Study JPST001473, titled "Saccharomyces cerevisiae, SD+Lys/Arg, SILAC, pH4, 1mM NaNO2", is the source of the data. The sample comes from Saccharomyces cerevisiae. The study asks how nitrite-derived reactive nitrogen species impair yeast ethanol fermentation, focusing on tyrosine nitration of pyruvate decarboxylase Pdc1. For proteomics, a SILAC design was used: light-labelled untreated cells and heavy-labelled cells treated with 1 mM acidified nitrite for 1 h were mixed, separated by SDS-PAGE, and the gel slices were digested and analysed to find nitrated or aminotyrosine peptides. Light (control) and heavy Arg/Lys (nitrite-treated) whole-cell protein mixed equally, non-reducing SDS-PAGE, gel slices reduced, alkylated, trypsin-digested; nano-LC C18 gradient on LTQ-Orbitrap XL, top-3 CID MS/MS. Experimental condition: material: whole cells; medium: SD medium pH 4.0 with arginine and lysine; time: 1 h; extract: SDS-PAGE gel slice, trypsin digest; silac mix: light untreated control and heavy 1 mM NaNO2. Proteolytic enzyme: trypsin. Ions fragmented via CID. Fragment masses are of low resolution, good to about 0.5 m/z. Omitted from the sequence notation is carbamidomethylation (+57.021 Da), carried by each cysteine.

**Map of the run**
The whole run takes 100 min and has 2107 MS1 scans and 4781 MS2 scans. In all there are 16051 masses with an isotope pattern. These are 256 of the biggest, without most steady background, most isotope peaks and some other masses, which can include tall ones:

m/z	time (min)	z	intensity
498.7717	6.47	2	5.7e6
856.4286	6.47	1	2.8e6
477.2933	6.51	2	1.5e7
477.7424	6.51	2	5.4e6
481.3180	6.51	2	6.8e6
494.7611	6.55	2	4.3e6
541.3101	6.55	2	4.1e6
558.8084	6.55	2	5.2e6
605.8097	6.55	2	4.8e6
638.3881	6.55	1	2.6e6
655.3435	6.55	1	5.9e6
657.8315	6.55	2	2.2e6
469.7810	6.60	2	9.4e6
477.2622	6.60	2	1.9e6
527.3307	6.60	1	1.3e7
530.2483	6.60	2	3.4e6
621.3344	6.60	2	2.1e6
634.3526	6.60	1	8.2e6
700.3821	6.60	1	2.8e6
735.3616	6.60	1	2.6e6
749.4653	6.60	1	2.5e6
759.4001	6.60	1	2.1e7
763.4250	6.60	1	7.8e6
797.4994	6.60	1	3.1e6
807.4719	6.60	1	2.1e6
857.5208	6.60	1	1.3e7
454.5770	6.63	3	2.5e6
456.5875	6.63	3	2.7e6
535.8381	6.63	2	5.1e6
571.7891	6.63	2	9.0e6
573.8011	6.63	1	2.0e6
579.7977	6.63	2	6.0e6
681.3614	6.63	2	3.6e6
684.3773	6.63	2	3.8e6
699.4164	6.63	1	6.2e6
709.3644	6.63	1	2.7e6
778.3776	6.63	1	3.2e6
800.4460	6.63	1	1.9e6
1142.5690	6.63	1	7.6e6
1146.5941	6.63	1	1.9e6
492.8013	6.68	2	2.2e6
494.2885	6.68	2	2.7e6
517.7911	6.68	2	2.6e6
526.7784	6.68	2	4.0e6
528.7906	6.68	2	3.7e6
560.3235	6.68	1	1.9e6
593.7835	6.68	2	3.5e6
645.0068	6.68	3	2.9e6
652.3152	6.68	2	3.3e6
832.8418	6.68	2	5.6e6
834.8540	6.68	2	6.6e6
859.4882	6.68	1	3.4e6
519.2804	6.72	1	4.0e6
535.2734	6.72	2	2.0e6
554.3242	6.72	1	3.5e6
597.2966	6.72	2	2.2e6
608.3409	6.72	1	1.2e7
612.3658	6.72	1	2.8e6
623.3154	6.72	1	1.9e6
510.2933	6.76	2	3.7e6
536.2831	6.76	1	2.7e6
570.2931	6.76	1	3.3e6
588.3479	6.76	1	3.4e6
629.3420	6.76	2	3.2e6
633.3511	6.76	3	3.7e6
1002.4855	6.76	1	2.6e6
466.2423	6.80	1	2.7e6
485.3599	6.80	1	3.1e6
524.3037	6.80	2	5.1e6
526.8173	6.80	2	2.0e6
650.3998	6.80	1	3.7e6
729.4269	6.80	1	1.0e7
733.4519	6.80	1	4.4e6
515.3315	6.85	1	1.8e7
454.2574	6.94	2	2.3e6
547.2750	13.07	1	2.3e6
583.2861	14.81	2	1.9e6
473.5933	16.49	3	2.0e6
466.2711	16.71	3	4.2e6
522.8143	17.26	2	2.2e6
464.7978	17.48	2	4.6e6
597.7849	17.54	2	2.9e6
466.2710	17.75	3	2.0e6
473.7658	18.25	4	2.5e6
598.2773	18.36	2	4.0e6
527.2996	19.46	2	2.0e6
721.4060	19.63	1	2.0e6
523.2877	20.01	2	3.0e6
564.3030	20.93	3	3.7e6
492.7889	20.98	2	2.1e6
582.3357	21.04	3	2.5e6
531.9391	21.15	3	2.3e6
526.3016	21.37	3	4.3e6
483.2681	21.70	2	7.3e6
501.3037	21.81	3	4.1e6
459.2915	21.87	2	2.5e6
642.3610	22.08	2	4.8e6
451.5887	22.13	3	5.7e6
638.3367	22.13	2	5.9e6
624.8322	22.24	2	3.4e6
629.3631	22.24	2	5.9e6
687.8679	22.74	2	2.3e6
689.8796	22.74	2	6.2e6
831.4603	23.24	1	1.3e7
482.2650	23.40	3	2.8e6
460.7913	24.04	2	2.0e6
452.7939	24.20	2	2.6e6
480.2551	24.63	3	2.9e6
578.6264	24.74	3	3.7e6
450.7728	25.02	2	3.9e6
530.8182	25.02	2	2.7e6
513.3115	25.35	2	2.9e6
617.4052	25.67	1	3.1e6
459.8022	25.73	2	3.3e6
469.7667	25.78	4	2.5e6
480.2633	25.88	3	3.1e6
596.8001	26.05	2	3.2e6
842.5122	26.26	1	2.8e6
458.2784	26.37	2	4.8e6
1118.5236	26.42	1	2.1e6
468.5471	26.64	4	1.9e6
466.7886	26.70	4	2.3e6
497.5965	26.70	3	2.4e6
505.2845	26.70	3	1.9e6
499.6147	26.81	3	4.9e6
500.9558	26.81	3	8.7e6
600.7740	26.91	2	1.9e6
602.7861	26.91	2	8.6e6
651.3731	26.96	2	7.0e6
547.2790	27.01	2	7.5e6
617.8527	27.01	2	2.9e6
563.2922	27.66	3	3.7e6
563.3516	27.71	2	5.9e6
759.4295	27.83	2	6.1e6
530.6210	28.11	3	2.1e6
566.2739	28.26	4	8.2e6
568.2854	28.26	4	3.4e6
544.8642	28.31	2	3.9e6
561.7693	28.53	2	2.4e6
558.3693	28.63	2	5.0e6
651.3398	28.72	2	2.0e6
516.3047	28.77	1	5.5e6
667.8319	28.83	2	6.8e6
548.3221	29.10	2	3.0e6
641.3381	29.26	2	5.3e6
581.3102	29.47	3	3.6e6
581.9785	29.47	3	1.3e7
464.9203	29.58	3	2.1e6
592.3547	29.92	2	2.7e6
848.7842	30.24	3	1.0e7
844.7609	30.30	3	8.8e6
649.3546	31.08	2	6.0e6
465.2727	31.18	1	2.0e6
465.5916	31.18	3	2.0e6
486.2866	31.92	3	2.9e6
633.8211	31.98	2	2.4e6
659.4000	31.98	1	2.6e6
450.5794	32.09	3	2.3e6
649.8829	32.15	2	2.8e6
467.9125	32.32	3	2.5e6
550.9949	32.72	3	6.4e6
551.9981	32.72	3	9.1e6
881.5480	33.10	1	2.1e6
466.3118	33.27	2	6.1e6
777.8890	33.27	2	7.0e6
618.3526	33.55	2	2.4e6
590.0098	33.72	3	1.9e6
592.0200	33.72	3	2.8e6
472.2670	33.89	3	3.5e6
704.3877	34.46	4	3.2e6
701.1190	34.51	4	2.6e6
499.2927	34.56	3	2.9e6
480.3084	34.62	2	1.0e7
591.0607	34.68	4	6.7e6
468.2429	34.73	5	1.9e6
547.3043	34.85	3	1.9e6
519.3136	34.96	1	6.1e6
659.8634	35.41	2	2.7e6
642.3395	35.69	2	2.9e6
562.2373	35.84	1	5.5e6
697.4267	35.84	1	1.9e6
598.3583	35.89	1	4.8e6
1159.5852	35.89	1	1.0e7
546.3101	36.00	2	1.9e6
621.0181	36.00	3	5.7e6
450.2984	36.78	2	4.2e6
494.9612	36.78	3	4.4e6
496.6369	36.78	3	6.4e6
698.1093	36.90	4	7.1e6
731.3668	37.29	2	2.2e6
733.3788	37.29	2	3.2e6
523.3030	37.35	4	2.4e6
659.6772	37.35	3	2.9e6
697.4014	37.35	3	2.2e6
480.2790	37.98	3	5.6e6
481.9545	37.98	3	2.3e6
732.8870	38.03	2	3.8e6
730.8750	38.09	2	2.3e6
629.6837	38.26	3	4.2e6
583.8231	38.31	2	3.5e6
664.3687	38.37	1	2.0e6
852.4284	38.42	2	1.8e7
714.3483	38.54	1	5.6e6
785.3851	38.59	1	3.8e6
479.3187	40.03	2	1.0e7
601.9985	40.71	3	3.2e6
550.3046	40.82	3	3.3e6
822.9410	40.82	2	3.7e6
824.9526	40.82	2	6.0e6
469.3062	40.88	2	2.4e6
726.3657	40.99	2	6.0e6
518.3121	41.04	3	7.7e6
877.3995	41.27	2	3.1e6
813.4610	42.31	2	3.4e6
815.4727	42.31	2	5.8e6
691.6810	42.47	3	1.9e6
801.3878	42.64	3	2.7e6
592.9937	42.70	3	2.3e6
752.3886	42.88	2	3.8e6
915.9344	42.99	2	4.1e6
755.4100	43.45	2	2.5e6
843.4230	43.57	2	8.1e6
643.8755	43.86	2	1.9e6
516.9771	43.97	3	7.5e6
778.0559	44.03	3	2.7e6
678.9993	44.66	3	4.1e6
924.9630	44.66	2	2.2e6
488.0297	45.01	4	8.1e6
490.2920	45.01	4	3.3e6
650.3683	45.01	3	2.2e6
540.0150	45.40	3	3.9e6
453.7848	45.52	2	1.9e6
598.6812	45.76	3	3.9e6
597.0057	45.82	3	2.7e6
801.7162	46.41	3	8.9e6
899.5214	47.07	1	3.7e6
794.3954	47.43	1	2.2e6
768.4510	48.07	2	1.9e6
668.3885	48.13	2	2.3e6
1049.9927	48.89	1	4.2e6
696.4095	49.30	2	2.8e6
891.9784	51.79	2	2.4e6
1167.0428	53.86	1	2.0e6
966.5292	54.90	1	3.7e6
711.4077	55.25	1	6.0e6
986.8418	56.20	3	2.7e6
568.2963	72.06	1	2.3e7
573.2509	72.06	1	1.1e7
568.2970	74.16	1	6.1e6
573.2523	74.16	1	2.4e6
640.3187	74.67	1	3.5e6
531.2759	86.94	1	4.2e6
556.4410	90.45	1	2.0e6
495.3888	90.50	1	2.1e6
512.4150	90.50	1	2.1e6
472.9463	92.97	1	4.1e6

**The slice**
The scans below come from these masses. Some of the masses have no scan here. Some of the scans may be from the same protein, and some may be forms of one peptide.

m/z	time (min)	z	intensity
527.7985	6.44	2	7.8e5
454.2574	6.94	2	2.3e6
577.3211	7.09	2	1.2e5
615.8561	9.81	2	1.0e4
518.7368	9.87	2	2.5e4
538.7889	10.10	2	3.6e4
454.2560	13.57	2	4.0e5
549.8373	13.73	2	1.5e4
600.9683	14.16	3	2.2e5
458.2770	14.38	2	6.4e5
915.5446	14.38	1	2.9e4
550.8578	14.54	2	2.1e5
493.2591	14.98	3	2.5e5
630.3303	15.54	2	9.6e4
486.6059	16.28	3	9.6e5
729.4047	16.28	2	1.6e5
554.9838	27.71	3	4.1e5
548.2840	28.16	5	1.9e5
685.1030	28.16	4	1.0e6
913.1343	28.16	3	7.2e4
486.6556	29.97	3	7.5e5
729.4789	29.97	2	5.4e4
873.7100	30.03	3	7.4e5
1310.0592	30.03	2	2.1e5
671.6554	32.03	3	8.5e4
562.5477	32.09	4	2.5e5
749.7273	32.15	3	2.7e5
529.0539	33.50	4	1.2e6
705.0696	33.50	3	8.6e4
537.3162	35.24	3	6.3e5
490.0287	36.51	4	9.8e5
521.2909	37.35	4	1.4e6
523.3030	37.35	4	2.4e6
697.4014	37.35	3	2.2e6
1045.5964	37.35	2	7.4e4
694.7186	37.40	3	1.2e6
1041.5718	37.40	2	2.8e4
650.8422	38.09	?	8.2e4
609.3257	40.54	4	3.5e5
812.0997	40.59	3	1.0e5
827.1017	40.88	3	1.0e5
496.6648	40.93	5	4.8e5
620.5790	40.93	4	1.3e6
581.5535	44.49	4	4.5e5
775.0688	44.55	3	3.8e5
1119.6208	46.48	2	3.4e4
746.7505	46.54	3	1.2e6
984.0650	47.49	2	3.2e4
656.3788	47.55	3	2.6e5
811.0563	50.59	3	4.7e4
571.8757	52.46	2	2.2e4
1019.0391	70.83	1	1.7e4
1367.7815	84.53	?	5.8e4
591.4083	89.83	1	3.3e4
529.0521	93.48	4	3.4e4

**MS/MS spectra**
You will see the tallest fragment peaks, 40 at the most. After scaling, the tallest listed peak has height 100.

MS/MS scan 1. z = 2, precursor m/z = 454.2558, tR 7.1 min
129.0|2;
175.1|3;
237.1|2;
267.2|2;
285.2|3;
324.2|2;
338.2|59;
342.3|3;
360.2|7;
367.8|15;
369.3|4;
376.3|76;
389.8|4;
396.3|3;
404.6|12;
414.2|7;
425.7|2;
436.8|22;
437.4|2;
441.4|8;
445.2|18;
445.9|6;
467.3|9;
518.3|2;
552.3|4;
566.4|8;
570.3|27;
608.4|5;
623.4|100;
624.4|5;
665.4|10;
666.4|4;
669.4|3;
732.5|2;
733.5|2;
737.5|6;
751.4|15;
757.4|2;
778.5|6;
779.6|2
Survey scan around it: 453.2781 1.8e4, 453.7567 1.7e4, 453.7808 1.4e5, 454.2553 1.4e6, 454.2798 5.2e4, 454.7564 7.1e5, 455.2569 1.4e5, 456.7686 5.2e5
Suggested sequence: GVKGVEYR
Confidence in the match: confident
Assignments:
ion	m/z
y(5)	623.4
y(6)^2+	376.3
y(2)	338.2
b(6)	570.3
prec-18^2+	445.2
y(6)	751.4
y(3)	467.3
y(4)	566.4
b(5)	441.4
y(5) 13C	624.4
b(6)-18	552.3
b(4)	342.3
y(1)	175.1
b(3)	285.2
b(4)-18	324.2

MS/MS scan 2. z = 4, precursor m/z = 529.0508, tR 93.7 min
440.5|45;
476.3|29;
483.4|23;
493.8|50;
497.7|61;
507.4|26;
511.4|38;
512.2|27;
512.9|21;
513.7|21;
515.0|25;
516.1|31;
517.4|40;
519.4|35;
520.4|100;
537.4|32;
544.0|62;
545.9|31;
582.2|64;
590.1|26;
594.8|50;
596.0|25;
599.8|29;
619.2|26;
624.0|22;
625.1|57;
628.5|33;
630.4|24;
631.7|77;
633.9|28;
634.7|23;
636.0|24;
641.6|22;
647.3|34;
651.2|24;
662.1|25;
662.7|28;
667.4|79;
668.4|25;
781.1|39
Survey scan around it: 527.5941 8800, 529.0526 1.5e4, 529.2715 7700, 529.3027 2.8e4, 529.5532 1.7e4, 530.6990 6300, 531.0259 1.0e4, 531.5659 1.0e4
Suggested sequence: AGLKDVVTREYTINLHKR
Confidence in the match: probable
Assignments:
ion	m/z
y(5)	667.4
y(14)^3+	582.2
y(3)	440.5
b(14)^2+	781.1
y(5) 13C	668.4

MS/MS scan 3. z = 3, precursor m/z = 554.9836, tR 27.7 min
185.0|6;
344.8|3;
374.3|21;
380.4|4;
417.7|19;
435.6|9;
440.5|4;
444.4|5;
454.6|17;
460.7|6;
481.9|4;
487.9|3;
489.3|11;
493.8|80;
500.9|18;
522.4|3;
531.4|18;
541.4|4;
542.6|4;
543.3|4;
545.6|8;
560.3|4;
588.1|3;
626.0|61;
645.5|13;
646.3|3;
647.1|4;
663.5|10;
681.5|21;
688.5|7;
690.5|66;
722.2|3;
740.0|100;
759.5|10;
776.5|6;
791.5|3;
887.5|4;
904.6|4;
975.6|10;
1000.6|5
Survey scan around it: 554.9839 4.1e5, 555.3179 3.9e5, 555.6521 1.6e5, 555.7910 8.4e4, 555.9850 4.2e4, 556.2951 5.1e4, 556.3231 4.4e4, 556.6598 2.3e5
Suggested sequence: ALVEHIIQAKADAQR
Confidence in the match: confident
Assignments:
ion	m/z
y(13)^2+	740.0
y(13)^3+	493.8
y(12)^2+	690.5
y(11)^2+	626.0
y(3)	374.3
y(11)^3+	417.7
y(9)^2+	500.9
y(14)^3+	531.4
b(13)^3+ or y(12)-18^3+	454.6
b(12)^2+ or b(6)-18	645.5
y(4)	489.3
y(7)	759.5
b(6)	663.5
b(9)	975.6
y(6)	688.5
b(7)	776.5
y(9)	1000.6
b(8)	904.6
y(5)	560.3
y(8)	887.5
y(6)^2+	344.8
b(11)^2+	588.1
a(5)	522.4

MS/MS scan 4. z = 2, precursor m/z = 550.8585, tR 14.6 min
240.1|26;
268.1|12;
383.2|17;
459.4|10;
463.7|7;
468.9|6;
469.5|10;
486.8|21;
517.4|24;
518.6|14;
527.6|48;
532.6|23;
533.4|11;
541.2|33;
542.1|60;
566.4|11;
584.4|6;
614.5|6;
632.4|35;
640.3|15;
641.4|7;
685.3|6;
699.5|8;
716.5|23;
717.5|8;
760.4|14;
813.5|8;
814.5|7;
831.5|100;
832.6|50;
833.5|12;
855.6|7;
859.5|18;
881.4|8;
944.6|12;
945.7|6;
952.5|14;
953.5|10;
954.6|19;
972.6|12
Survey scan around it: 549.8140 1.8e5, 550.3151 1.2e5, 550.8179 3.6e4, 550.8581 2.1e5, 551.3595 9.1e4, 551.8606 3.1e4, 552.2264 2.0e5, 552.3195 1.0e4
Suggested sequence: KLVKN[Deamidated]GTIVK
Confidence in the match: confident
Assignments:
ion	m/z
prec-18^2+	542.1
y(6)	632.4
y(5)	517.4
y(9)^2+	486.8
b(9)	954.6
y(8)	859.5
y(7)	760.4
y(9)	972.6
b(5)-18	566.4
b(8)	855.6
b(5)	584.4
b(9)-18^2+	468.9
y(6)-18	614.5

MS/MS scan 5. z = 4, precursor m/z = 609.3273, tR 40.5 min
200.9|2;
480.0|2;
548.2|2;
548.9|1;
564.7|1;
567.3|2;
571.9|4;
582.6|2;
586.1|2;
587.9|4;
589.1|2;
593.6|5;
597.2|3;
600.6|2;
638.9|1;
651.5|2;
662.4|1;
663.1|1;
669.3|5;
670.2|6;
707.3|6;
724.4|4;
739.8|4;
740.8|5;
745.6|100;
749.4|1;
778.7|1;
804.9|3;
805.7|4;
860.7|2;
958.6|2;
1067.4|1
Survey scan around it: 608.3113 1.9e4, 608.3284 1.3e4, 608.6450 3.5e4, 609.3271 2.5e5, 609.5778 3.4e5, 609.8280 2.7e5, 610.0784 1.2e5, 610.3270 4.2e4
Suggested sequence: TVDNYEARM[Oxidation]PAVLPFAKPLASK
Confidence in the match: confident
Assignments:
ion	m/z
y(20)^3+	745.6
y(19)^3+	707.3
y(13)^2+	670.2
y(18)^3+	669.3
y(16)^3+	571.9
b(10)^2+	597.2
y(9)^2+	480.0

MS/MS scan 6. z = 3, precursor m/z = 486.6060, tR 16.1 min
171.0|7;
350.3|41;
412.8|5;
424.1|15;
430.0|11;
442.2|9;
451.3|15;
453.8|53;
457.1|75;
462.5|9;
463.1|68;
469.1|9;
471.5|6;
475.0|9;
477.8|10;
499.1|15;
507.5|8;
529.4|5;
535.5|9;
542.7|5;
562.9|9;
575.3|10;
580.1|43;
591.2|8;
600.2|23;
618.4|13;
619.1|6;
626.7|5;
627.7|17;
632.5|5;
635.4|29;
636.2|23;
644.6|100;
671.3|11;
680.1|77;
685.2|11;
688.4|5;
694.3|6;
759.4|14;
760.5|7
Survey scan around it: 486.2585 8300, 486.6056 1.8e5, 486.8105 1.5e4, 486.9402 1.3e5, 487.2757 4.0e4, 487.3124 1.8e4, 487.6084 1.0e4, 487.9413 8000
Suggested sequence: VAEKRDALLKEDA
Confidence in the match: confident
Assignments:
ion	m/z
y(11)^2+	644.6
y(12)^2+	680.1
b(12)^3+	457.1
y(12)^3+	453.8
y(10)^2+	580.1
b(6)^2+	350.3
y(11)-18^2+	635.4
b(11)^2+	627.7
b(9)^2+	499.1
y(7)	759.4
b(11)-18^2+	618.4
b(12)^2+	685.2
y(11)^3+	430.0
y(5)	575.3
y(4)	462.5
b(8)^2+	442.2
b(10)^2+	562.9
y(7) 13C	760.5
b(2)	171.0
y(6)	688.4

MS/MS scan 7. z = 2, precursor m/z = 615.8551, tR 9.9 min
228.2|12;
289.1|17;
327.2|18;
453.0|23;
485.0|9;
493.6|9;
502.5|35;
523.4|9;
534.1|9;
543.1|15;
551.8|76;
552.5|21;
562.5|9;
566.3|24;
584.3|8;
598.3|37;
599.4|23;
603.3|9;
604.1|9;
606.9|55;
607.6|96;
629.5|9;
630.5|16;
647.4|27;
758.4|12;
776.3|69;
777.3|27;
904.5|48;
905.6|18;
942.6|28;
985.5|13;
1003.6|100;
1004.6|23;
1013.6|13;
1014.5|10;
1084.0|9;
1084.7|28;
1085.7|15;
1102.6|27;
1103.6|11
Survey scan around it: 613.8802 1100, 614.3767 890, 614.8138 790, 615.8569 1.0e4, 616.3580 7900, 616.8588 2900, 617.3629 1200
Suggested sequence: KVVKEQTEAAK
Confidence in the match: confident
Assignments:
ion	m/z
y(9)	1003.6
y(10)^2+	551.8
y(7)	776.3
prec-18^2+	606.9
y(8)	904.5
y(9)^2+	502.5
b(10)	1084.7
b(8)	942.6
y(7) 13C	777.3
y(6)	647.4
y(10)	1102.6
b(5)-18	566.3
y(9) 13C	1004.6
y(8)^2+	453.0
b(3)	327.2
y(8) 13C	905.6
b(10) 13C	1085.7
b(9)	1013.6
b(2)	228.2
y(7)-18	758.4
y(10) 13C	1103.6
b(5)	584.3

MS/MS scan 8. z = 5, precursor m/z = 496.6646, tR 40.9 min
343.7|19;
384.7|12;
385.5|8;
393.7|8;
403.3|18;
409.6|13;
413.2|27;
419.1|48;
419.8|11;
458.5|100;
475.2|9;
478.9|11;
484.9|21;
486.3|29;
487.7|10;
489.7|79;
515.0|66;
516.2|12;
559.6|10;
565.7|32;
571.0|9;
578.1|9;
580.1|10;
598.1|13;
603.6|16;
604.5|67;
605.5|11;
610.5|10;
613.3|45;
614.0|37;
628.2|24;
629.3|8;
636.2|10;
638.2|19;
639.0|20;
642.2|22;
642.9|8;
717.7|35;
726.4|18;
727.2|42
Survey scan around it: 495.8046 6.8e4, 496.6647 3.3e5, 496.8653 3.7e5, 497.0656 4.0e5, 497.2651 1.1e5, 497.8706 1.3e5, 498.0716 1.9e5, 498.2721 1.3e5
Suggested sequence: LHM[Oxidation]GTDDVRLAPELNQAIWKR
Confidence in the match: probable
Assignments:
ion	m/z
y(7)^2+	458.5
y(8)^2+	515.0
y(10)^3+	419.1
b(11)^2+	613.3
y(14)^3+	565.7
b(13)^2+	726.4
b(10)^2+	578.1
b(7)^2+	393.7

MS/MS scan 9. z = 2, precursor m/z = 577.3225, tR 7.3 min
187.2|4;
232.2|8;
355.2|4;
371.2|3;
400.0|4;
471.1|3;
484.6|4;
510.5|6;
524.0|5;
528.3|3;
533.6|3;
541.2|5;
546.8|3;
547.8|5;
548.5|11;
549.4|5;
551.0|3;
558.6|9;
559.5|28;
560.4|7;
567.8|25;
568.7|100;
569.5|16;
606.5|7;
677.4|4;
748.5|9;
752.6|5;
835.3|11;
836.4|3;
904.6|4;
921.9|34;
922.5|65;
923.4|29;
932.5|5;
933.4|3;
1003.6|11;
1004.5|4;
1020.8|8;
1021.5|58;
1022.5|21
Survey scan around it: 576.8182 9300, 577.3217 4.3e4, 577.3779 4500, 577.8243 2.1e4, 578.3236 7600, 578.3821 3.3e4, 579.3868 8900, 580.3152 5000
Suggested sequence: K[Label:2H(4)]VSSAEYYAK[Label:2H(4)]
Confidence in the match: confident
Assignments:
ion	m/z
prec-18^2+	568.7
y(8)	922.5
y(9)	1021.5
y(8) 13C	923.4
y(9) 13C	1022.5
y(4)	548.5
b(9)	1003.6
y(7)	835.3
y(6)	748.5
b(2)	232.2
b(6)	606.5
b(8)	932.5
y(4) 13C	549.4
y(5)	677.4
b(8) 13C	933.4
y(7) 13C	836.4

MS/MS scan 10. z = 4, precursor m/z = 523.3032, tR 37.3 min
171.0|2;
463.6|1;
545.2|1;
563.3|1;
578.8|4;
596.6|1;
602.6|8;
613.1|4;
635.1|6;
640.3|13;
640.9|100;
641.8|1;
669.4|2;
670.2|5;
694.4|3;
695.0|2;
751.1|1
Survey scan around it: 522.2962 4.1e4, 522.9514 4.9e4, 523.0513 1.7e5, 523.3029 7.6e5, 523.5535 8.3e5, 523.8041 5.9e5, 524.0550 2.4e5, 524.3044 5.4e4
Suggested sequence: GLDATK[Label:2H(4)]LYVSHIQVNQAPK[Label:2H(4)]
Confidence in the match: probable
Assignments:
ion	m/z
y(17)^3+	640.9
y(16)^3+	602.6
y(11)^2+	613.1
y(15)^3+	578.8
y(12)^2+	694.4

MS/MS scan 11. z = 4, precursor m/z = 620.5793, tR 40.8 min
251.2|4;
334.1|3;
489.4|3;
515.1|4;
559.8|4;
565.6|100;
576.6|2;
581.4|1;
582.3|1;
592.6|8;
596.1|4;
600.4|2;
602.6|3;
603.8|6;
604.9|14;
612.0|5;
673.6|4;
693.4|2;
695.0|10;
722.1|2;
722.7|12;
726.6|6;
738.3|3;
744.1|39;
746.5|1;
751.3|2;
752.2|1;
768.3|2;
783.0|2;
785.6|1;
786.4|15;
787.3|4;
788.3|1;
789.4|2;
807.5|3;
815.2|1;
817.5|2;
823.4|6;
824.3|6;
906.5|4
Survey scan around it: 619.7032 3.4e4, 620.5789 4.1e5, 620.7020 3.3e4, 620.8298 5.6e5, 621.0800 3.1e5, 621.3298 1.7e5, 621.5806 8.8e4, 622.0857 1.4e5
Suggested sequence: LHM[Oxidation]GTDDVRLAPELNQAIWKR
Confidence in the match: confident
Assignments:
ion	m/z
y(14)^3+	565.6
y(19)^3+	744.1
b(7)	786.4
y(18)^3+	695.0
y(5)	673.6
b(2)	251.2
b(7) 13C	787.3
y(8)^2+	515.1
y(3)	489.4
b(14)^2+	783.0

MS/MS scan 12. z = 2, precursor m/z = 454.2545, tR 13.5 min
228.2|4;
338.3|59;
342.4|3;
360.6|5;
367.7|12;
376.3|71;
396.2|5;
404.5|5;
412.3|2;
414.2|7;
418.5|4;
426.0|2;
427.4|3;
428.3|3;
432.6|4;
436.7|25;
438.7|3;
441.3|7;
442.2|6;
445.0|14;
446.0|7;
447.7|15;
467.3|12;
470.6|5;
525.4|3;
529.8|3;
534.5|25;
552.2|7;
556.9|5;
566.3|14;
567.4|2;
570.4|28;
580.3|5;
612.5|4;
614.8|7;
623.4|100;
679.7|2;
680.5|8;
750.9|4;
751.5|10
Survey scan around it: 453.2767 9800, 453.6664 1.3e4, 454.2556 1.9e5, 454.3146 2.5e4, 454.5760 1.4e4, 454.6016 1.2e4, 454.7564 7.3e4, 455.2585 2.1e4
Same precursor as scan 1, but 6 min later. The peaks in common include scan 1's b(5), b(6), y(2), y(3), y(4), y(5), y(6) and y(6)^2+.
Suggested sequence: GVKGVEYR
Confidence in the match: confident
Assignments:
ion	m/z
y(5)	623.4
y(6)^2+	376.3
y(2)	338.3
b(6)	570.4
y(4)	566.3
y(3)	467.3
y(6)	751.5
b(5)	441.3
b(4)	342.4
y(4) 13C	567.4

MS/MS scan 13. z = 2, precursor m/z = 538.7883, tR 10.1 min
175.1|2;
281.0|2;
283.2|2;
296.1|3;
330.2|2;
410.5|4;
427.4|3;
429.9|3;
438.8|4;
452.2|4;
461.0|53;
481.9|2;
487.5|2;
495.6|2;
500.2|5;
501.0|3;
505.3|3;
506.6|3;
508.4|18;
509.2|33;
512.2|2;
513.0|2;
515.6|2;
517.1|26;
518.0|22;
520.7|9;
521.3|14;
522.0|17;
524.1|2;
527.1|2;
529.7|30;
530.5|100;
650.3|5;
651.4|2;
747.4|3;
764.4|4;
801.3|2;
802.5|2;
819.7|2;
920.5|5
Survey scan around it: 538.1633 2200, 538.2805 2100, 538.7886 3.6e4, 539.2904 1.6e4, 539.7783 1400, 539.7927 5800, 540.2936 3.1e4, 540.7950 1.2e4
Suggested sequence: RRNPYNTR
Confidence in the match: confident
Assignments:
ion	m/z
y(7)^2+	461.0
prec-18^2+	529.7
y(7)	920.5
y(5)	650.3
y(6)	764.4
b(3)-17	410.5
b(3)	427.4
b(2)-17	296.1
y(6)-17	747.4
y(5) 13C	651.4
y(1)	175.1

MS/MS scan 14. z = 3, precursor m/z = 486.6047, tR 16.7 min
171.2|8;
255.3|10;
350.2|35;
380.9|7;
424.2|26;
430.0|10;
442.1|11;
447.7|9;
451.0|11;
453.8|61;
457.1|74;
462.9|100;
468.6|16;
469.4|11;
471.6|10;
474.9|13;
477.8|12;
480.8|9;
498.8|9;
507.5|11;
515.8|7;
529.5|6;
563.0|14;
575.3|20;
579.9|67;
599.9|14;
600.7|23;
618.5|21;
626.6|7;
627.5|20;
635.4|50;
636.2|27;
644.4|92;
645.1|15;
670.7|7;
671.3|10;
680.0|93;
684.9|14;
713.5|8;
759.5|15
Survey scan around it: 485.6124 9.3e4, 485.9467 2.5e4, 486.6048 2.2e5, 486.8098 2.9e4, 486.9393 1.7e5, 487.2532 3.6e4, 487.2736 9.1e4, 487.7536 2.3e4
Same precursor as scan 6. Shared peaks include scan 6's b(12)^3+, y(5), y(7), y(10)^2+, y(11)^2+, y(11)^3+, y(12)^2+ and y(12)^3+.
Suggested sequence: VAEKRDALLKEDA
Confidence in the match: confident
Assignments:
ion	m/z
y(12)^2+	680.0
y(11)^2+	644.4
b(12)^3+	457.1
y(10)^2+	579.9
y(12)^3+	453.8
b(6)^2+	350.2
b(11)-18^2+	618.5
y(5)	575.3
b(11)^2+	627.5
y(7)	759.5
b(10)^2+	563.0
b(12)^2+	684.9
b(8)^2+	442.1
y(11)^3+	430.0
prec-18^3+	480.8
b(9)^2+	498.8
b(2)	171.2
y(9)^2+	515.8

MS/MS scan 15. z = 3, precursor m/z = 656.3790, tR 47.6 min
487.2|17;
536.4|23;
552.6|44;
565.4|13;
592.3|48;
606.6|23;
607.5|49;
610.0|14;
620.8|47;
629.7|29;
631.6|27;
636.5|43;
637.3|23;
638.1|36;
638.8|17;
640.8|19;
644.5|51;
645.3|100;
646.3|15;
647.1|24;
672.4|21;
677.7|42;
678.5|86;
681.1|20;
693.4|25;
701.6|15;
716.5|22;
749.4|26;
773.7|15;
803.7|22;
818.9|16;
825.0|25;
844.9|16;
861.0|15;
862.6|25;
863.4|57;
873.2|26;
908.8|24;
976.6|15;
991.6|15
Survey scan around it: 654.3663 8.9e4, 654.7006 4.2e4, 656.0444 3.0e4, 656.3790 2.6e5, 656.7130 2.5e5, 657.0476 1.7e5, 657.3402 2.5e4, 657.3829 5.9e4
Suggested sequence: SVK[Label:2H(4)]FVQGLLQNAAANAEAK[Label:2H(4)]
Confidence in the match: confident
Assignments:
ion	m/z
b(12)^2+	645.3
y(7)	678.5
y(9) or b(8)	863.4
y(6)	607.5
y(11)^2+ or b(10)^2+	552.6
b(12)-18^2+	636.5
y(13)^2+	638.1
y(8)	749.4
b(6)	693.4
y(16)^2+	825.0
y(5)	536.4
b(14)^2+	716.5
b(13)^2+	681.1
b(15)^2+	773.7
b(9)	976.6
y(10)	991.6
b(5)	565.4

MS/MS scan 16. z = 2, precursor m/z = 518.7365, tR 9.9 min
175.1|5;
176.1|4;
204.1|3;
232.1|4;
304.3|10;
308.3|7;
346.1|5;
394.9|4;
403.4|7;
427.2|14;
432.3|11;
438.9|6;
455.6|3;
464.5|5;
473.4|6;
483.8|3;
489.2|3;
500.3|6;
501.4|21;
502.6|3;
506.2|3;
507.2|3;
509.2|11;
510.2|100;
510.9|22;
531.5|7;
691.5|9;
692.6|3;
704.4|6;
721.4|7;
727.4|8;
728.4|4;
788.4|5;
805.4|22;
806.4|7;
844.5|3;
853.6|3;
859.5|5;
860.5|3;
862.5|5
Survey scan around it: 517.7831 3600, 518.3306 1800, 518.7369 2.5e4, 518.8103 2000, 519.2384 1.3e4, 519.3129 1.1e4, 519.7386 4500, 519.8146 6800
Suggested sequence: CANCVKER
Confidence in the match: confident
Assignments:
ion	m/z
prec-18^2+	510.2
y(6)	805.4
y(3)	432.3
y(2)	304.3
y(5)	691.5
y(6)^2+	403.4
y(4)	531.5
y(6) 13C	806.4
y(7)^2+	438.9
y(1)	175.1
y(6)-17	788.4
b(7)	862.5
y(7)-17	859.5
b(3)	346.1
b(2)	232.1
y(5) 13C	692.6
b(4)	506.2
a(2)	204.1
b(4)-17	489.2
b(7)-18	844.5
y(7)-17 13C	860.5

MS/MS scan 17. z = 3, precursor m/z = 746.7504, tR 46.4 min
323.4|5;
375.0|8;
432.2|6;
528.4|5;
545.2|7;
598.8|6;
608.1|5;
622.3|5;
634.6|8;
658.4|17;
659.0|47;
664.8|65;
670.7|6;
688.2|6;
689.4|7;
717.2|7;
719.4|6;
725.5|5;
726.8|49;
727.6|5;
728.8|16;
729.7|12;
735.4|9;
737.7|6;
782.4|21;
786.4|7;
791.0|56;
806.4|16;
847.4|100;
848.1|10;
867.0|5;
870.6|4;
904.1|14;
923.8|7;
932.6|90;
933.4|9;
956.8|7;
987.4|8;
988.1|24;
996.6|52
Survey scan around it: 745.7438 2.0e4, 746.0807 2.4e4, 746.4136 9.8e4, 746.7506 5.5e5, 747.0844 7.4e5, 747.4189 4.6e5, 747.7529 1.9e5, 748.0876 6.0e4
Suggested sequence: FVQGLLQNAAANAEAK[Label:2H(4)]GLDATK[Label:2H(4)]
Confidence in the match: probable
Assignments:
ion	m/z
y(17)^2+	847.4
y(19)^2+	932.6
y(20)^3+	664.8
y(16)^2+	791.0
y(20)^2+	996.6
y(15)^2+	726.8
b(6)	658.4
y(18)^2+	904.1
y(20)-18^2+	987.4
y(13)^2+	634.6
b(3)	375.0
b(7)	786.4
b(5)	545.2
y(12)^2+	598.8
b(4)	432.2

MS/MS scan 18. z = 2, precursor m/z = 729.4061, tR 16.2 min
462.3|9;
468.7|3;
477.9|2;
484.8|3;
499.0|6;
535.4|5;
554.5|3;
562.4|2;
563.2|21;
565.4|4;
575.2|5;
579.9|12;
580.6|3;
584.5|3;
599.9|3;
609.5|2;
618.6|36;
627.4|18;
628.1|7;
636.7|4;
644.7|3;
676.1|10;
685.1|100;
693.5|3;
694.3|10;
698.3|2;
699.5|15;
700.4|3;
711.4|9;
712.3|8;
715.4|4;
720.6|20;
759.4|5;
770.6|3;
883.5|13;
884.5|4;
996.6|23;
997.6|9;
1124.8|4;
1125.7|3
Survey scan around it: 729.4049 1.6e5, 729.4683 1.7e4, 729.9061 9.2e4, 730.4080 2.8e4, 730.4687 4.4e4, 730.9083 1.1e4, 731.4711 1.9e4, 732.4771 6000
The same neutral mass as scan 6, in a different charge state and at about the same time. Recurring here: that scan's b(11)^2+, b(12)^2+, y(4), y(5), y(7) and y(10)^2+.
Suggested sequence: VAEKRDALLKEDA
Confidence in the match: confident
Assignments:
ion	m/z
b(12)^2+	685.1
b(11)-18^2+	618.6
b(9)	996.6
prec-18^2+	720.6
b(11)^2+	627.4
b(6)	699.5
b(8)	883.5
y(10)^2+	579.9
b(9) 13C	997.6
y(4)	462.3
y(7)	759.4
y(5)	575.2
b(8) 13C	884.5
b(10)	1124.8
b(6) 13C	700.4
b(10) 13C	1125.7
b(5)	584.5
b(7)	770.6

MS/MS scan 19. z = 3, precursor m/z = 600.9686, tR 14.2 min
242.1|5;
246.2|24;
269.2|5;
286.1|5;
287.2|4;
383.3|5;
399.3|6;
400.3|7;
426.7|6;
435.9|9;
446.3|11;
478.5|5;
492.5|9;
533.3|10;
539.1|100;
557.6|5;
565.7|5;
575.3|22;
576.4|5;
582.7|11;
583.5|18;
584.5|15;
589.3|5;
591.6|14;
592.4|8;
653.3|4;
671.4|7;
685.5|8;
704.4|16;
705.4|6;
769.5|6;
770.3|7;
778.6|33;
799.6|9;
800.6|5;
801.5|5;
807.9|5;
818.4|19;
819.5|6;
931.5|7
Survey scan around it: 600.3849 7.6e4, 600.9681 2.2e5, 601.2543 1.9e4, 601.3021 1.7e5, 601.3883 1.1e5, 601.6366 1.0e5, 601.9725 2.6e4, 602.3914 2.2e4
Suggested sequence: ADAQREKALNEEAEAR
Confidence in the match: confident
Assignments:
ion	m/z
y(14)^3+	539.1
b(14)^2+	778.6
y(2)	246.2
y(5)	575.3
y(7)	818.4
y(6)	704.4
y(4)	446.3
y(14)-18^3+ or y(14)-17^3+	533.3
b(8)^2+	435.9
b(9)^2+	492.5
y(8)	931.5
b(6)	671.4
b(7)^2+	400.3
b(14)-18^2+	769.5
y(6) 13C	705.4
y(7) 13C	819.5
y(14)^2+	807.9
y(5) 13C	576.4
b(6)-18	653.3

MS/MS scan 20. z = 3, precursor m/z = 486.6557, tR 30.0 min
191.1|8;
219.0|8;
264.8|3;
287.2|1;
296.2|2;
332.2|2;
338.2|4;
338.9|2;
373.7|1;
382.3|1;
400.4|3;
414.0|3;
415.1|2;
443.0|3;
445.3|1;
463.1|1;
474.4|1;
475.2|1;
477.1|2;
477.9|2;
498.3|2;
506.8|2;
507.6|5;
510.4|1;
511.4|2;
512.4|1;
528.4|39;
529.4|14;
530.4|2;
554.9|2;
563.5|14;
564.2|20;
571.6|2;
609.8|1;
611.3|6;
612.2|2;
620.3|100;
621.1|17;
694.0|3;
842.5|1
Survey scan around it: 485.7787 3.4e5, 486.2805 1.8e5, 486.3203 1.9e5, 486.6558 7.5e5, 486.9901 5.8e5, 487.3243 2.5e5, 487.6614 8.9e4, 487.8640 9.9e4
Suggested sequence: AFLIEEQK[Label:2H(4)]IVK[Label:2H(4)]K[Label:2H(4)]
Confidence in the match: confident
Assignments:
ion	m/z
y(10)^2+	620.3
y(9)^2+	564.2
b(2)	219.0
a(2)	191.1
y(8)^2+	507.6
y(11)^2+	694.0
y(7)^2+	443.0
y(8)-18^2+	498.3
y(9)-18^2+	554.9
b(3)	332.2

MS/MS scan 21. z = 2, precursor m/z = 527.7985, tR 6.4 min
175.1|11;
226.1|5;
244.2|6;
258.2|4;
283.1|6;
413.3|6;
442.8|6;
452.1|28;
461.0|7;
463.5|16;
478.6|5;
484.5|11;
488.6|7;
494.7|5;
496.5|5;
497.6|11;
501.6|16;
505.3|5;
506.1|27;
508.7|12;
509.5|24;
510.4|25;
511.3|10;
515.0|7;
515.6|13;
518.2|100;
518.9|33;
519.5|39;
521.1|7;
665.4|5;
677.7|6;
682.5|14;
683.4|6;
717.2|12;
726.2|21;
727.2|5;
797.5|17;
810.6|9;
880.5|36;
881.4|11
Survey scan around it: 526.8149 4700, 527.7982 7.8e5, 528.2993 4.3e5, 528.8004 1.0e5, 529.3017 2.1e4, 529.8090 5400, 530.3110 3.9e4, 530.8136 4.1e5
Suggested sequence: TRAHAQSKR
Confidence in the match: probable
Assignments:
ion	m/z
y(4)	518.2
b(8)	880.5
prec-18^2+	518.9
y(6)	726.2
y(7)	797.5
y(1)	175.1
b(8) 13C	881.4
y(6) 13C	727.2
b(6)	665.4
b(2)	258.2

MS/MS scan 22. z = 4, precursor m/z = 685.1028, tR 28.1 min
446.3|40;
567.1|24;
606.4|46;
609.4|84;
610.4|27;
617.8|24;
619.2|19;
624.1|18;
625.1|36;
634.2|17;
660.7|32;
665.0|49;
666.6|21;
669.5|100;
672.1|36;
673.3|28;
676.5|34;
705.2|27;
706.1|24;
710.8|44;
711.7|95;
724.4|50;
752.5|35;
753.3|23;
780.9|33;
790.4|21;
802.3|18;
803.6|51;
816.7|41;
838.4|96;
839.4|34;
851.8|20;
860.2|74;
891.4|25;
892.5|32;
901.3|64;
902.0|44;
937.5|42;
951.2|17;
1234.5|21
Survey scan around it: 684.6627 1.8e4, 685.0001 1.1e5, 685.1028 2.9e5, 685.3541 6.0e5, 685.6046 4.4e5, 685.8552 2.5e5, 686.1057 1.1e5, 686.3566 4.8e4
Suggested sequence: M[Oxidation]SQKDLATKINEKPTVVNDYEAAR
Confidence in the match: confident
Assignments:
ion	m/z
y(7)	838.4
y(19)^3+	711.7
y(5)	609.4
y(15)^2+	860.2
b(16)^2+	901.3
y(14)^2+	803.6
y(6)	724.4
b(5)	606.4
y(8)	937.5
y(4)	446.3
b(18)^3+	672.1
b(13)^2+	752.5
y(7) 13C	839.4
y(5) 13C	610.4
b(8)	891.4
b(10)^2+	567.1
y(11)^2+	617.8
y(11)	1234.5
b(7)	790.4
b(15)^2+	851.8
b(11)^2+	624.1
b(17)^3+	634.2

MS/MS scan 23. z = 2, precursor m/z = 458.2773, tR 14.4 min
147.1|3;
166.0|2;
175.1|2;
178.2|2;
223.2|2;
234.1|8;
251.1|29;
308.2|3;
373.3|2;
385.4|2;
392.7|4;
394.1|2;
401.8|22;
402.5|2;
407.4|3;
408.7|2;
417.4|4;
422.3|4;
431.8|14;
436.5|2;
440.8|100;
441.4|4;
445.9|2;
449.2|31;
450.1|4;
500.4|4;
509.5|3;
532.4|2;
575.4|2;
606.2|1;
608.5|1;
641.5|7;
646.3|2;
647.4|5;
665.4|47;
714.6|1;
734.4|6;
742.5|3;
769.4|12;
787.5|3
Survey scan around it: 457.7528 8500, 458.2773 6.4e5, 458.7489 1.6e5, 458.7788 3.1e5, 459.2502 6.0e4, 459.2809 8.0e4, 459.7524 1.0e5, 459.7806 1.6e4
Suggested sequence: LHGVSFKK
Confidence in the match: confident
Assignments:
ion	m/z
y(6)	665.4
prec-18^2+	449.2
b(2)	251.1
y(7)^2+	401.8
b(7)	769.4
b(6)	641.5
y(6)-18	647.4
y(3)	422.3
y(1)	147.1
y(4)	509.5
b(4)	407.4
b(3)	308.2
a(2)	223.2

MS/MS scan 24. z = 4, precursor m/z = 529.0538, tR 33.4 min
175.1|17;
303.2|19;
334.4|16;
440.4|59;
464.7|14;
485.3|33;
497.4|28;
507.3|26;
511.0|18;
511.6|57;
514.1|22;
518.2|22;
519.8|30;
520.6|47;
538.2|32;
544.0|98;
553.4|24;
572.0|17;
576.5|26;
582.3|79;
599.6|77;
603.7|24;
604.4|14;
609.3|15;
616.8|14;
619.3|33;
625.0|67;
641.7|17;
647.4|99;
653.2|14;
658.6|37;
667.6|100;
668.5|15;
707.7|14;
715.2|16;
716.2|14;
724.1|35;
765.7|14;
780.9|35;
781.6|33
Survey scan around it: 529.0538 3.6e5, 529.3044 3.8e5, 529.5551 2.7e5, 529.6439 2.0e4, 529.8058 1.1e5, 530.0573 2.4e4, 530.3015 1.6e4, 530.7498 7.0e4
Same precursor as scan 2, but 60 min earlier. The peaks in common include scan 2's b(14)^2+, y(3) and y(14)^3+.
Suggested sequence: AGLKDVVTREYTINLHKR
Confidence in the match: confident
Assignments:
ion	m/z
b(12)^2+ or y(5)	667.6
b(17)^3+	647.4
y(13)^3+	544.0
y(14)^3+	582.3
y(15)^3+	625.0
y(3)	440.4
b(12)-18^2+	658.6
b(13)^2+	724.1
b(14)^2+	780.9
b(5)	485.3
y(4)	553.4
y(2)	303.2
y(12)^3+	511.0
y(1)	175.1
y(5)^2+	334.4
b(11)^2+	616.8
y(12)^2+	765.7

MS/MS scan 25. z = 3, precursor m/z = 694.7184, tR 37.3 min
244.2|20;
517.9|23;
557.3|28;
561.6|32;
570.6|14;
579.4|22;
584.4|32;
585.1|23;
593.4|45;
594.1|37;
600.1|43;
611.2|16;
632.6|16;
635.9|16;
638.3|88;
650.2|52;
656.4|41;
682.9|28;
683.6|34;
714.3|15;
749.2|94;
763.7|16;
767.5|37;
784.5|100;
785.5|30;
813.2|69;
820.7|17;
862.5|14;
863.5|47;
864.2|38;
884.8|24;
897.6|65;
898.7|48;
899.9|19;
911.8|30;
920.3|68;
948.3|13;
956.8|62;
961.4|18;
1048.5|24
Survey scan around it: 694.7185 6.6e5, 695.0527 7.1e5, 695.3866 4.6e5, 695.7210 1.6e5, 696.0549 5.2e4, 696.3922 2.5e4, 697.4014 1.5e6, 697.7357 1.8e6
Suggested sequence: GLDATKLYVSHIQVNQAPK
Confidence in the match: confident
Assignments:
ion	m/z
y(7)	784.5
y(13)^2+	749.2
y(17)^3+ or y(6)-18	638.3
y(14)^2+	813.2
b(17)^2+	920.3
y(8)	897.6
y(17)^2+	956.8
b(12)^2+	650.2
y(8) 13C	898.7
y(15)^2+	863.5
b(11)^2+	593.4
y(6)	656.4
y(10)^2+	561.6
y(7) 13C	785.5
y(5)	557.3
b(10)	1048.5
b(16)^2+	884.8
y(9)^2+	517.9
y(2)	244.2
b(9)	961.4
b(15)^2+	820.7
b(14)^2+	763.7
y(11)^2+	611.2
b(13)^2+	714.3
b(8)	862.5

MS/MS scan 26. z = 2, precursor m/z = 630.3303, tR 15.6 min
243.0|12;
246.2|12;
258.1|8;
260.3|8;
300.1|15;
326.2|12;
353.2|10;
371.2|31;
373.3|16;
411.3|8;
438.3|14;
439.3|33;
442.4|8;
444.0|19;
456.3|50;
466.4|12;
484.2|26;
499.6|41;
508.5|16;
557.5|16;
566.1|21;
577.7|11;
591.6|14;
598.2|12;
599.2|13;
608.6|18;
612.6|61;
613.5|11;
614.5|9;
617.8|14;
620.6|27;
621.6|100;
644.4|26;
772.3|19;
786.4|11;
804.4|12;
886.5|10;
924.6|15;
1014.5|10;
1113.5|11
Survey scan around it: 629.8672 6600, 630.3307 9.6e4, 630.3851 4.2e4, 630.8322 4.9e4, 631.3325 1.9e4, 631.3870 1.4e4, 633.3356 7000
Suggested sequence: [Acetyl]-SDENKSTPIVK
Confidence in the match: confident
Assignments:
ion	m/z
prec-18^2+	621.6
y(4)	456.3
y(9)-18^2+	499.6
y(4)-17	439.3
y(6)	644.4
y(10)^2+	566.1
y(8)^2+	444.0
y(7)	772.3
y(9)^2+	508.5
y(4)-18	438.3
b(5)-17	599.2
b(5)-18	598.2
b(7)	804.4
y(2)	246.2
b(7)-18	786.4
b(10)	1113.5
b(9)	1014.5
y(8)	886.5
b(8)-18^2+	442.4

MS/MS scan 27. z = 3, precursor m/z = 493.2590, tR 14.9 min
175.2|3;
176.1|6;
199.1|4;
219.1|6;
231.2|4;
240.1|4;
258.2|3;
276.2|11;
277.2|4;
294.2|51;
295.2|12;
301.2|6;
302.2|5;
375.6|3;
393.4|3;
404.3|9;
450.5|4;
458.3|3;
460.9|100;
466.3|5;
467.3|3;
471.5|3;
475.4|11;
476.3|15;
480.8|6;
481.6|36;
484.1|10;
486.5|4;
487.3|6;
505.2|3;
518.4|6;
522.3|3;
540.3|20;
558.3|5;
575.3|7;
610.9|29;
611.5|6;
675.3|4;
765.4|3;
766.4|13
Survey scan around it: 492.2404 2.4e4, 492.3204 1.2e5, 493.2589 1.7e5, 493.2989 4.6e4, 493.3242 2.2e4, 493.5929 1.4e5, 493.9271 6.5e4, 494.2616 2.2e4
Suggested sequence: EKANDIGFHKYR
Confidence in the match: confident
Assignments:
ion	m/z
y(7)^2+	460.9
y(10)^2+	610.9
b(5)-18	540.3
y(6)^2+	404.3
y(9)^2+	575.3
y(8)^2+	518.4
a(3)	301.2
y(3)	466.3
b(5)	558.3
b(2)-18	240.1
b(2)	258.2
y(1)	175.2

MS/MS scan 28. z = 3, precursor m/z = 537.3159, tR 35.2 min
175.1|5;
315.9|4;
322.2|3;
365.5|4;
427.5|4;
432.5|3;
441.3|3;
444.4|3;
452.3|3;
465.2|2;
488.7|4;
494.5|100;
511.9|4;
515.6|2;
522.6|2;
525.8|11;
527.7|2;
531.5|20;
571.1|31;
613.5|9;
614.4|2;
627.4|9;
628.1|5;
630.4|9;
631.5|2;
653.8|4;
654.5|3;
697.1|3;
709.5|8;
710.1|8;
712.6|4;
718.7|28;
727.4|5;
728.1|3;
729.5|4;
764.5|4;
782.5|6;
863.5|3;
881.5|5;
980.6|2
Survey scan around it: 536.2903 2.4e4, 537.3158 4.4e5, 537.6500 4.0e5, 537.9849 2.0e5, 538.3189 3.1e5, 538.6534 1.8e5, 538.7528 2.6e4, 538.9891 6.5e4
Suggested sequence: EARLPSQVVWIRR
Confidence in the match: confident
Assignments:
ion	m/z
y(12)^3+	494.5
y(9)^2+	571.1
b(12)^2+	718.7
prec-18^3+	531.5
y(10)^2+	627.4
y(4)	630.4
y(4)-17	613.5
b(12)-18^2+	709.5
b(7)	782.5
y(1)	175.1
b(8)	881.5
b(7)-18	764.5
y(5)	729.5
y(5)^2+	365.5
y(4)^2+	315.9
b(8)^2+	441.3
y(3)	444.4
b(4)-18	452.3
b(8)-18	863.5
b(9)	980.6
y(4)-17 13C	614.4

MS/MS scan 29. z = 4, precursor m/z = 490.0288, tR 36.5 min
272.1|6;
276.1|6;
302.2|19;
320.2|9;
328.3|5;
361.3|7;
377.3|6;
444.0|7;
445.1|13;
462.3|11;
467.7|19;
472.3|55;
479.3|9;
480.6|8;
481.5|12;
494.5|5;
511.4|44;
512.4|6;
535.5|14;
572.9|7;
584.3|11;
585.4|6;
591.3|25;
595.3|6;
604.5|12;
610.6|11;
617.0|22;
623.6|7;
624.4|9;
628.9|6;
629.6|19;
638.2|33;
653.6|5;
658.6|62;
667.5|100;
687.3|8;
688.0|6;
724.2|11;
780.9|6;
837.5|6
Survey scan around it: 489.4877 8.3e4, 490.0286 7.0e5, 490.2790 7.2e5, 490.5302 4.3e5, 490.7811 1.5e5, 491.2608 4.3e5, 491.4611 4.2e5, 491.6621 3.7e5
Against scan 24, the neutral mass is about 156.10 Da lighter. Recurring here: scan 24's b(11)^2+, b(13)^2+ and b(14)^2+. Moved by the same mass, divided by the ion's charge: scan 24's y(12)^2+ to 687.3 (y(11)^2+ here), y(15)^3+ to 572.9 (y(14)^3+ here).
Suggested sequence: AGLKDVVTREYTINLHK
Confidence in the match: confident
Assignments:
ion	m/z
b(12)^2+	667.5
b(12)-18^2+	658.6
y(4)	511.4
y(10)^2+	638.2
b(11)^2+	617.0
y(16)^3+ or y(10)-17^2+	629.6
b(10)^2+	535.5
b(16)^3+ or y(15)-18^3+	604.5
b(6)	584.3
b(13)^2+	724.2
y(15)^3+	610.6
b(9)-17^2+ or b(9)-18^2+	462.3
y(5)	624.4
y(11)^2+	687.3
y(14)^3+	572.9
b(15)^2+	837.5
y(4) 13C	512.4
y(10)-18^2+	628.9
b(14)^2+	780.9

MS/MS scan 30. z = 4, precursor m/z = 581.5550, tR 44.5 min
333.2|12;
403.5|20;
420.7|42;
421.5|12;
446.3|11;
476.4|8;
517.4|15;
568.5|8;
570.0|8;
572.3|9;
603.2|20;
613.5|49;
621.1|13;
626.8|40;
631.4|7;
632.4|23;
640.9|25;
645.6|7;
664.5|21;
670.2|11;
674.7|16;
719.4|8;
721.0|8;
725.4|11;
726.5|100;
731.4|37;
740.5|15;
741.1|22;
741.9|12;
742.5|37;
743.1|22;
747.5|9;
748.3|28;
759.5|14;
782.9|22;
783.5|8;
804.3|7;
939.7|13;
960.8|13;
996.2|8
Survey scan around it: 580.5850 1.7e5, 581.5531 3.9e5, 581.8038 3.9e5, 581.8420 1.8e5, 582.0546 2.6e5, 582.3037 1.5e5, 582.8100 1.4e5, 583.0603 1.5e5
Against scan 11, the neutral mass is about 156.10 Da lighter. The peaks in common include that scan's b(14)^2+. Moved by the same mass: scan 11's y(3) to 333.2 (y(2) here), y(5) to 517.4 (y(4) here).
Suggested sequence: LHM[Oxidation]GTDDVRLAPELNQAIWK
Confidence in the match: probable
Assignments:
ion	m/z
b(13)^2+	726.5
b(11)^2+	613.5
b(17)^3+	626.8
b(14)^2+	782.9
b(16)^3+	603.2
y(4)	517.4
y(6)	759.5
b(17)^2+	939.7
y(2)	333.2
y(3)	446.3
b(18)^2+	996.2
y(5)	645.6

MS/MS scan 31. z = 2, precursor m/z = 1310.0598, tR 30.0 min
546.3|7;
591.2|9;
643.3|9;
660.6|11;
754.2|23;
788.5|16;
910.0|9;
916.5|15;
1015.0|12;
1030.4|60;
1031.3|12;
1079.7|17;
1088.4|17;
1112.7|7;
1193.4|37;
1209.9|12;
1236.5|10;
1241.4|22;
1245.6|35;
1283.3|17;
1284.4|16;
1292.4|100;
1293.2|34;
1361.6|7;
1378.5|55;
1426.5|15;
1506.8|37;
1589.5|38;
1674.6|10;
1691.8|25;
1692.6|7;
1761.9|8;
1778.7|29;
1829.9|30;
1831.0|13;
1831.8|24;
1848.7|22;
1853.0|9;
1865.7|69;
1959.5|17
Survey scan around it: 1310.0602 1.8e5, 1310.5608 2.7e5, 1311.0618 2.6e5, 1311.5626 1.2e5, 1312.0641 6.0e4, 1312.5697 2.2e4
Suggested sequence: [Acetyl]-SANEFYSSGQQGQYNQQNNQER
Confidence in the match: confident
Assignments:
ion	m/z
y(16)	1865.7
y(8)	1030.4
y(11)	1378.5
b(14)	1589.5
y(9)	1193.4
y(12)	1506.8
y(21)^2+	1245.6
y(15)	1778.7
y(14)	1691.8
b(16)	1831.8
b(6)	754.2
y(16)-17	1848.7
b(11)	1241.4
y(18)-18^2+	1079.7
y(18)^2+	1088.4
y(6)	788.5
y(7)	916.5
b(13)	1426.5
y(8) 13C	1031.3
y(17)^2+	1015.0
y(20)^2+	1209.9
y(14)-17	1674.6
y(21)-18^2+	1236.5
y(5)-17	643.3
b(5)	591.2
y(11)-17	1361.6
y(4)	546.3
y(14) 13C	1692.6

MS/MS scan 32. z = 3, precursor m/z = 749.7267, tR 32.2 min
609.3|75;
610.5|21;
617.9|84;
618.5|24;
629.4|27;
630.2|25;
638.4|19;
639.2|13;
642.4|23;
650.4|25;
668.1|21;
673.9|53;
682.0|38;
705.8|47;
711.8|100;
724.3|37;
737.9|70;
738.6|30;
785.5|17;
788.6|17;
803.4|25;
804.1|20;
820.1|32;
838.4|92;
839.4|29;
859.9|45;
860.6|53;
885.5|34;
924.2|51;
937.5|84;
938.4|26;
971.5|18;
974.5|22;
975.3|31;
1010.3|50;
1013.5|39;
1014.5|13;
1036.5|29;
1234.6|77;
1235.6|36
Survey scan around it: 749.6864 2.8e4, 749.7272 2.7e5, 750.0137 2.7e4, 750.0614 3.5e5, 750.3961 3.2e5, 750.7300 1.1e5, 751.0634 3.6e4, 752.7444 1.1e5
Relative to scan 22, this peptide measures about 490.22 Da lighter. The peaks in common include that scan's y(5), y(6), y(7), y(8), y(11), y(11)^2+, y(14)^2+ and y(15)^2+.
Suggested sequence: DLATKINEKPTVVNDYEAAR
Confidence in the match: confident
Assignments:
ion	m/z
y(7)	838.4
y(8)	937.5
y(11)^2+	617.9
y(11)	1234.6
y(5)	609.3
y(18)^3+	673.9
y(16)^2+	924.2
y(18)^2+	1010.3
y(15)^2+	859.9
b(9)	1013.5
y(12)^2+	682.0
y(6)	724.3
y(11) 13C	1235.6
b(8)	885.5
b(15)^2+	820.1
y(9)	1036.5
y(7) 13C	839.4
y(8) 13C	938.4
y(17)^3+	650.4
y(14)^2+	803.4
b(6)	642.4
y(17)^2+	974.5
b(9) 13C	1014.5

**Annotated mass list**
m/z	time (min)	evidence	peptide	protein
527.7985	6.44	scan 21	TRAHAQSKR	RPL19A
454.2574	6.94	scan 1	GVKGVEYR	RPL31A (or a close relative)
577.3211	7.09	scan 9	K[Label:2H(4)]VSSAEYYAK[Label:2H(4)]	RPL16A
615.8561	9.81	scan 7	KVVKEQTEAAK	RPL34A (or a close relative)
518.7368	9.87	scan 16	CANCVKER	RPL34A (or a close relative)
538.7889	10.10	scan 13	RRNPYNTR	RPL34A (or a close relative)
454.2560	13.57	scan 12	GVKGVEYR	RPL31A (or a close relative)
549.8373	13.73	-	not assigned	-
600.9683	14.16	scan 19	ADAQREKALNEEAEAR	RPL19A
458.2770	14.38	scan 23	LHGVSFKK	RPL31A (or a close relative)
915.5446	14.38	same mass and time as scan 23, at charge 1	LHGVSFKK	RPL31A (or a close relative)
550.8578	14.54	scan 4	KLVKN[Deamidated]GTIVK	RPL19A
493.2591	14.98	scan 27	EKANDIGFHKYR	RPS29B
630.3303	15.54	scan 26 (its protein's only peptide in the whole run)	[Acetyl]-SDENKSTPIVK	DYN2 (rests on one peptide)
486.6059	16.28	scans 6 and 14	VAEKRDALLKEDA	RPL19A
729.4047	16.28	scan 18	VAEKRDALLKEDA	RPL19A
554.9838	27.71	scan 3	ALVEHIIQAKADAQR	RPL19A
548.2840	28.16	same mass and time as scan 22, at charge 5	M[Oxidation]SQKDLATKINEKPTVVNDYEAAR	MBF1
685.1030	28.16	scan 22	M[Oxidation]SQKDLATKINEKPTVVNDYEAAR	MBF1
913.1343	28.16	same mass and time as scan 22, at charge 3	M[Oxidation]SQKDLATKINEKPTVVNDYEAAR	MBF1
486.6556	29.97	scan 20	AFLIEEQK[Label:2H(4)]IVK[Label:2H(4)]K[Label:2H(4)]	RPL34A (or a close relative)
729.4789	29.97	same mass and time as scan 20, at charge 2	AFLIEEQK[Label:2H(4)]IVK[Label:2H(4)]K[Label:2H(4)]	RPL34A (or a close relative)
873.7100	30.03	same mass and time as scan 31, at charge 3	[Acetyl]-SANEFYSSGQQGQYNQQNNQER	YNL208W
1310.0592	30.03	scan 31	[Acetyl]-SANEFYSSGQQGQYNQQNNQER	YNL208W
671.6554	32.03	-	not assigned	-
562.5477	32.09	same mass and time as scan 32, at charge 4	DLATKINEKPTVVNDYEAAR	MBF1
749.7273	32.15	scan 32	DLATKINEKPTVVNDYEAAR	MBF1
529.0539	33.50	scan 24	AGLKDVVTREYTINLHKR	RPL31A (or a close relative)
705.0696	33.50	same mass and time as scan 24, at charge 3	AGLKDVVTREYTINLHKR	RPL31A (or a close relative)
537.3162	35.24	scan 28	EARLPSQVVWIRR	RPL19A
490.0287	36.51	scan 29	AGLKDVVTREYTINLHK	RPL31A (or a close relative)
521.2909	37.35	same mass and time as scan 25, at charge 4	GLDATKLYVSHIQVNQAPK	RPL17B (or a close relative)
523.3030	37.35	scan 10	GLDATK[Label:2H(4)]LYVSHIQVNQAPK[Label:2H(4)]	RPL17B (or a close relative)
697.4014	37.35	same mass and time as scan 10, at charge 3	GLDATK[Label:2H(4)]LYVSHIQVNQAPK[Label:2H(4)]	RPL17B (or a close relative)
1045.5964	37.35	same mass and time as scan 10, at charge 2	GLDATK[Label:2H(4)]LYVSHIQVNQAPK[Label:2H(4)]	RPL17B (or a close relative)
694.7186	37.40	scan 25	GLDATKLYVSHIQVNQAPK	RPL17B (or a close relative)
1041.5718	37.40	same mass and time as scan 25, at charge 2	GLDATKLYVSHIQVNQAPK	RPL17B (or a close relative)
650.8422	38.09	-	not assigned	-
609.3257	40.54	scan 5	TVDNYEARM[Oxidation]PAVLPFAKPLASK	NHP2
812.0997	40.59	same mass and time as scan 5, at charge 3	TVDNYEARM[Oxidation]PAVLPFAKPLASK	NHP2
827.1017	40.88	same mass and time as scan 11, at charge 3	LHM[Oxidation]GTDDVRLAPELNQAIWKR	RPL31A
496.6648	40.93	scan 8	LHM[Oxidation]GTDDVRLAPELNQAIWKR	RPL31A
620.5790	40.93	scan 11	LHM[Oxidation]GTDDVRLAPELNQAIWKR	RPL31A
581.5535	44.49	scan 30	LHM[Oxidation]GTDDVRLAPELNQAIWK	RPL31A
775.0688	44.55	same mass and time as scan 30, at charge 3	LHM[Oxidation]GTDDVRLAPELNQAIWK	RPL31A
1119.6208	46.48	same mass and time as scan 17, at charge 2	FVQGLLQNAAANAEAK[Label:2H(4)]GLDATK[Label:2H(4)]	RPL17B (or a close relative)
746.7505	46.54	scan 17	FVQGLLQNAAANAEAK[Label:2H(4)]GLDATK[Label:2H(4)]	RPL17B (or a close relative)
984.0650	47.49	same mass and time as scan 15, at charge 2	SVK[Label:2H(4)]FVQGLLQNAAANAEAK[Label:2H(4)]	RPL17B (or a close relative)
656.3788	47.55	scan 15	SVK[Label:2H(4)]FVQGLLQNAAANAEAK[Label:2H(4)]	RPL17B (or a close relative)
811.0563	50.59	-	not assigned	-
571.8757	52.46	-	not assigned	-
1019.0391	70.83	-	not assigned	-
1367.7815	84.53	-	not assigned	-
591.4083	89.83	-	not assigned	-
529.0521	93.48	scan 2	AGLKDVVTREYTINLHKR	RPL31A (or a close relative)

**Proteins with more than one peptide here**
- Scans 1, 2, 8, 11, 12, 23, 24, 29 and 30: 6 peptides of Large ribosomal subunit protein eL31A (RPL31A, P0C2H8). These scans cover residues 2-27 and 42-70 of its 113 residues. 4 of the peptides could also come from a close relative.
- Scans 3, 4, 6, 14, 18, 19, 21 and 28: 6 peptides of Large ribosomal subunit protein eL19A (RPL19A, P0CX82). These scans cover residues 43-52, 63-71, 86-98, 137-162 and 177-189 of its 189 residues.
- Scans 7, 13, 16 and 20: 4 peptides of Large ribosomal subunit protein eL34A (RPL34A, P87262). These scans cover residues 9-16, 81-88 and 92-113 of its 121 residues. Each could also come from a close relative.
- Scans 10, 15, 17 and 25: 3 peptides of Large ribosomal subunit protein uL22B (RPL17B, P46990). These scans cover residues 87-124 of its 184 residues. Each could also come from a close relative.
- Scans 22 and 32: 2 peptides of Multiprotein-bridging factor 1 (MBF1, O14467). These scans cover residues 94-117 of its 151 residues.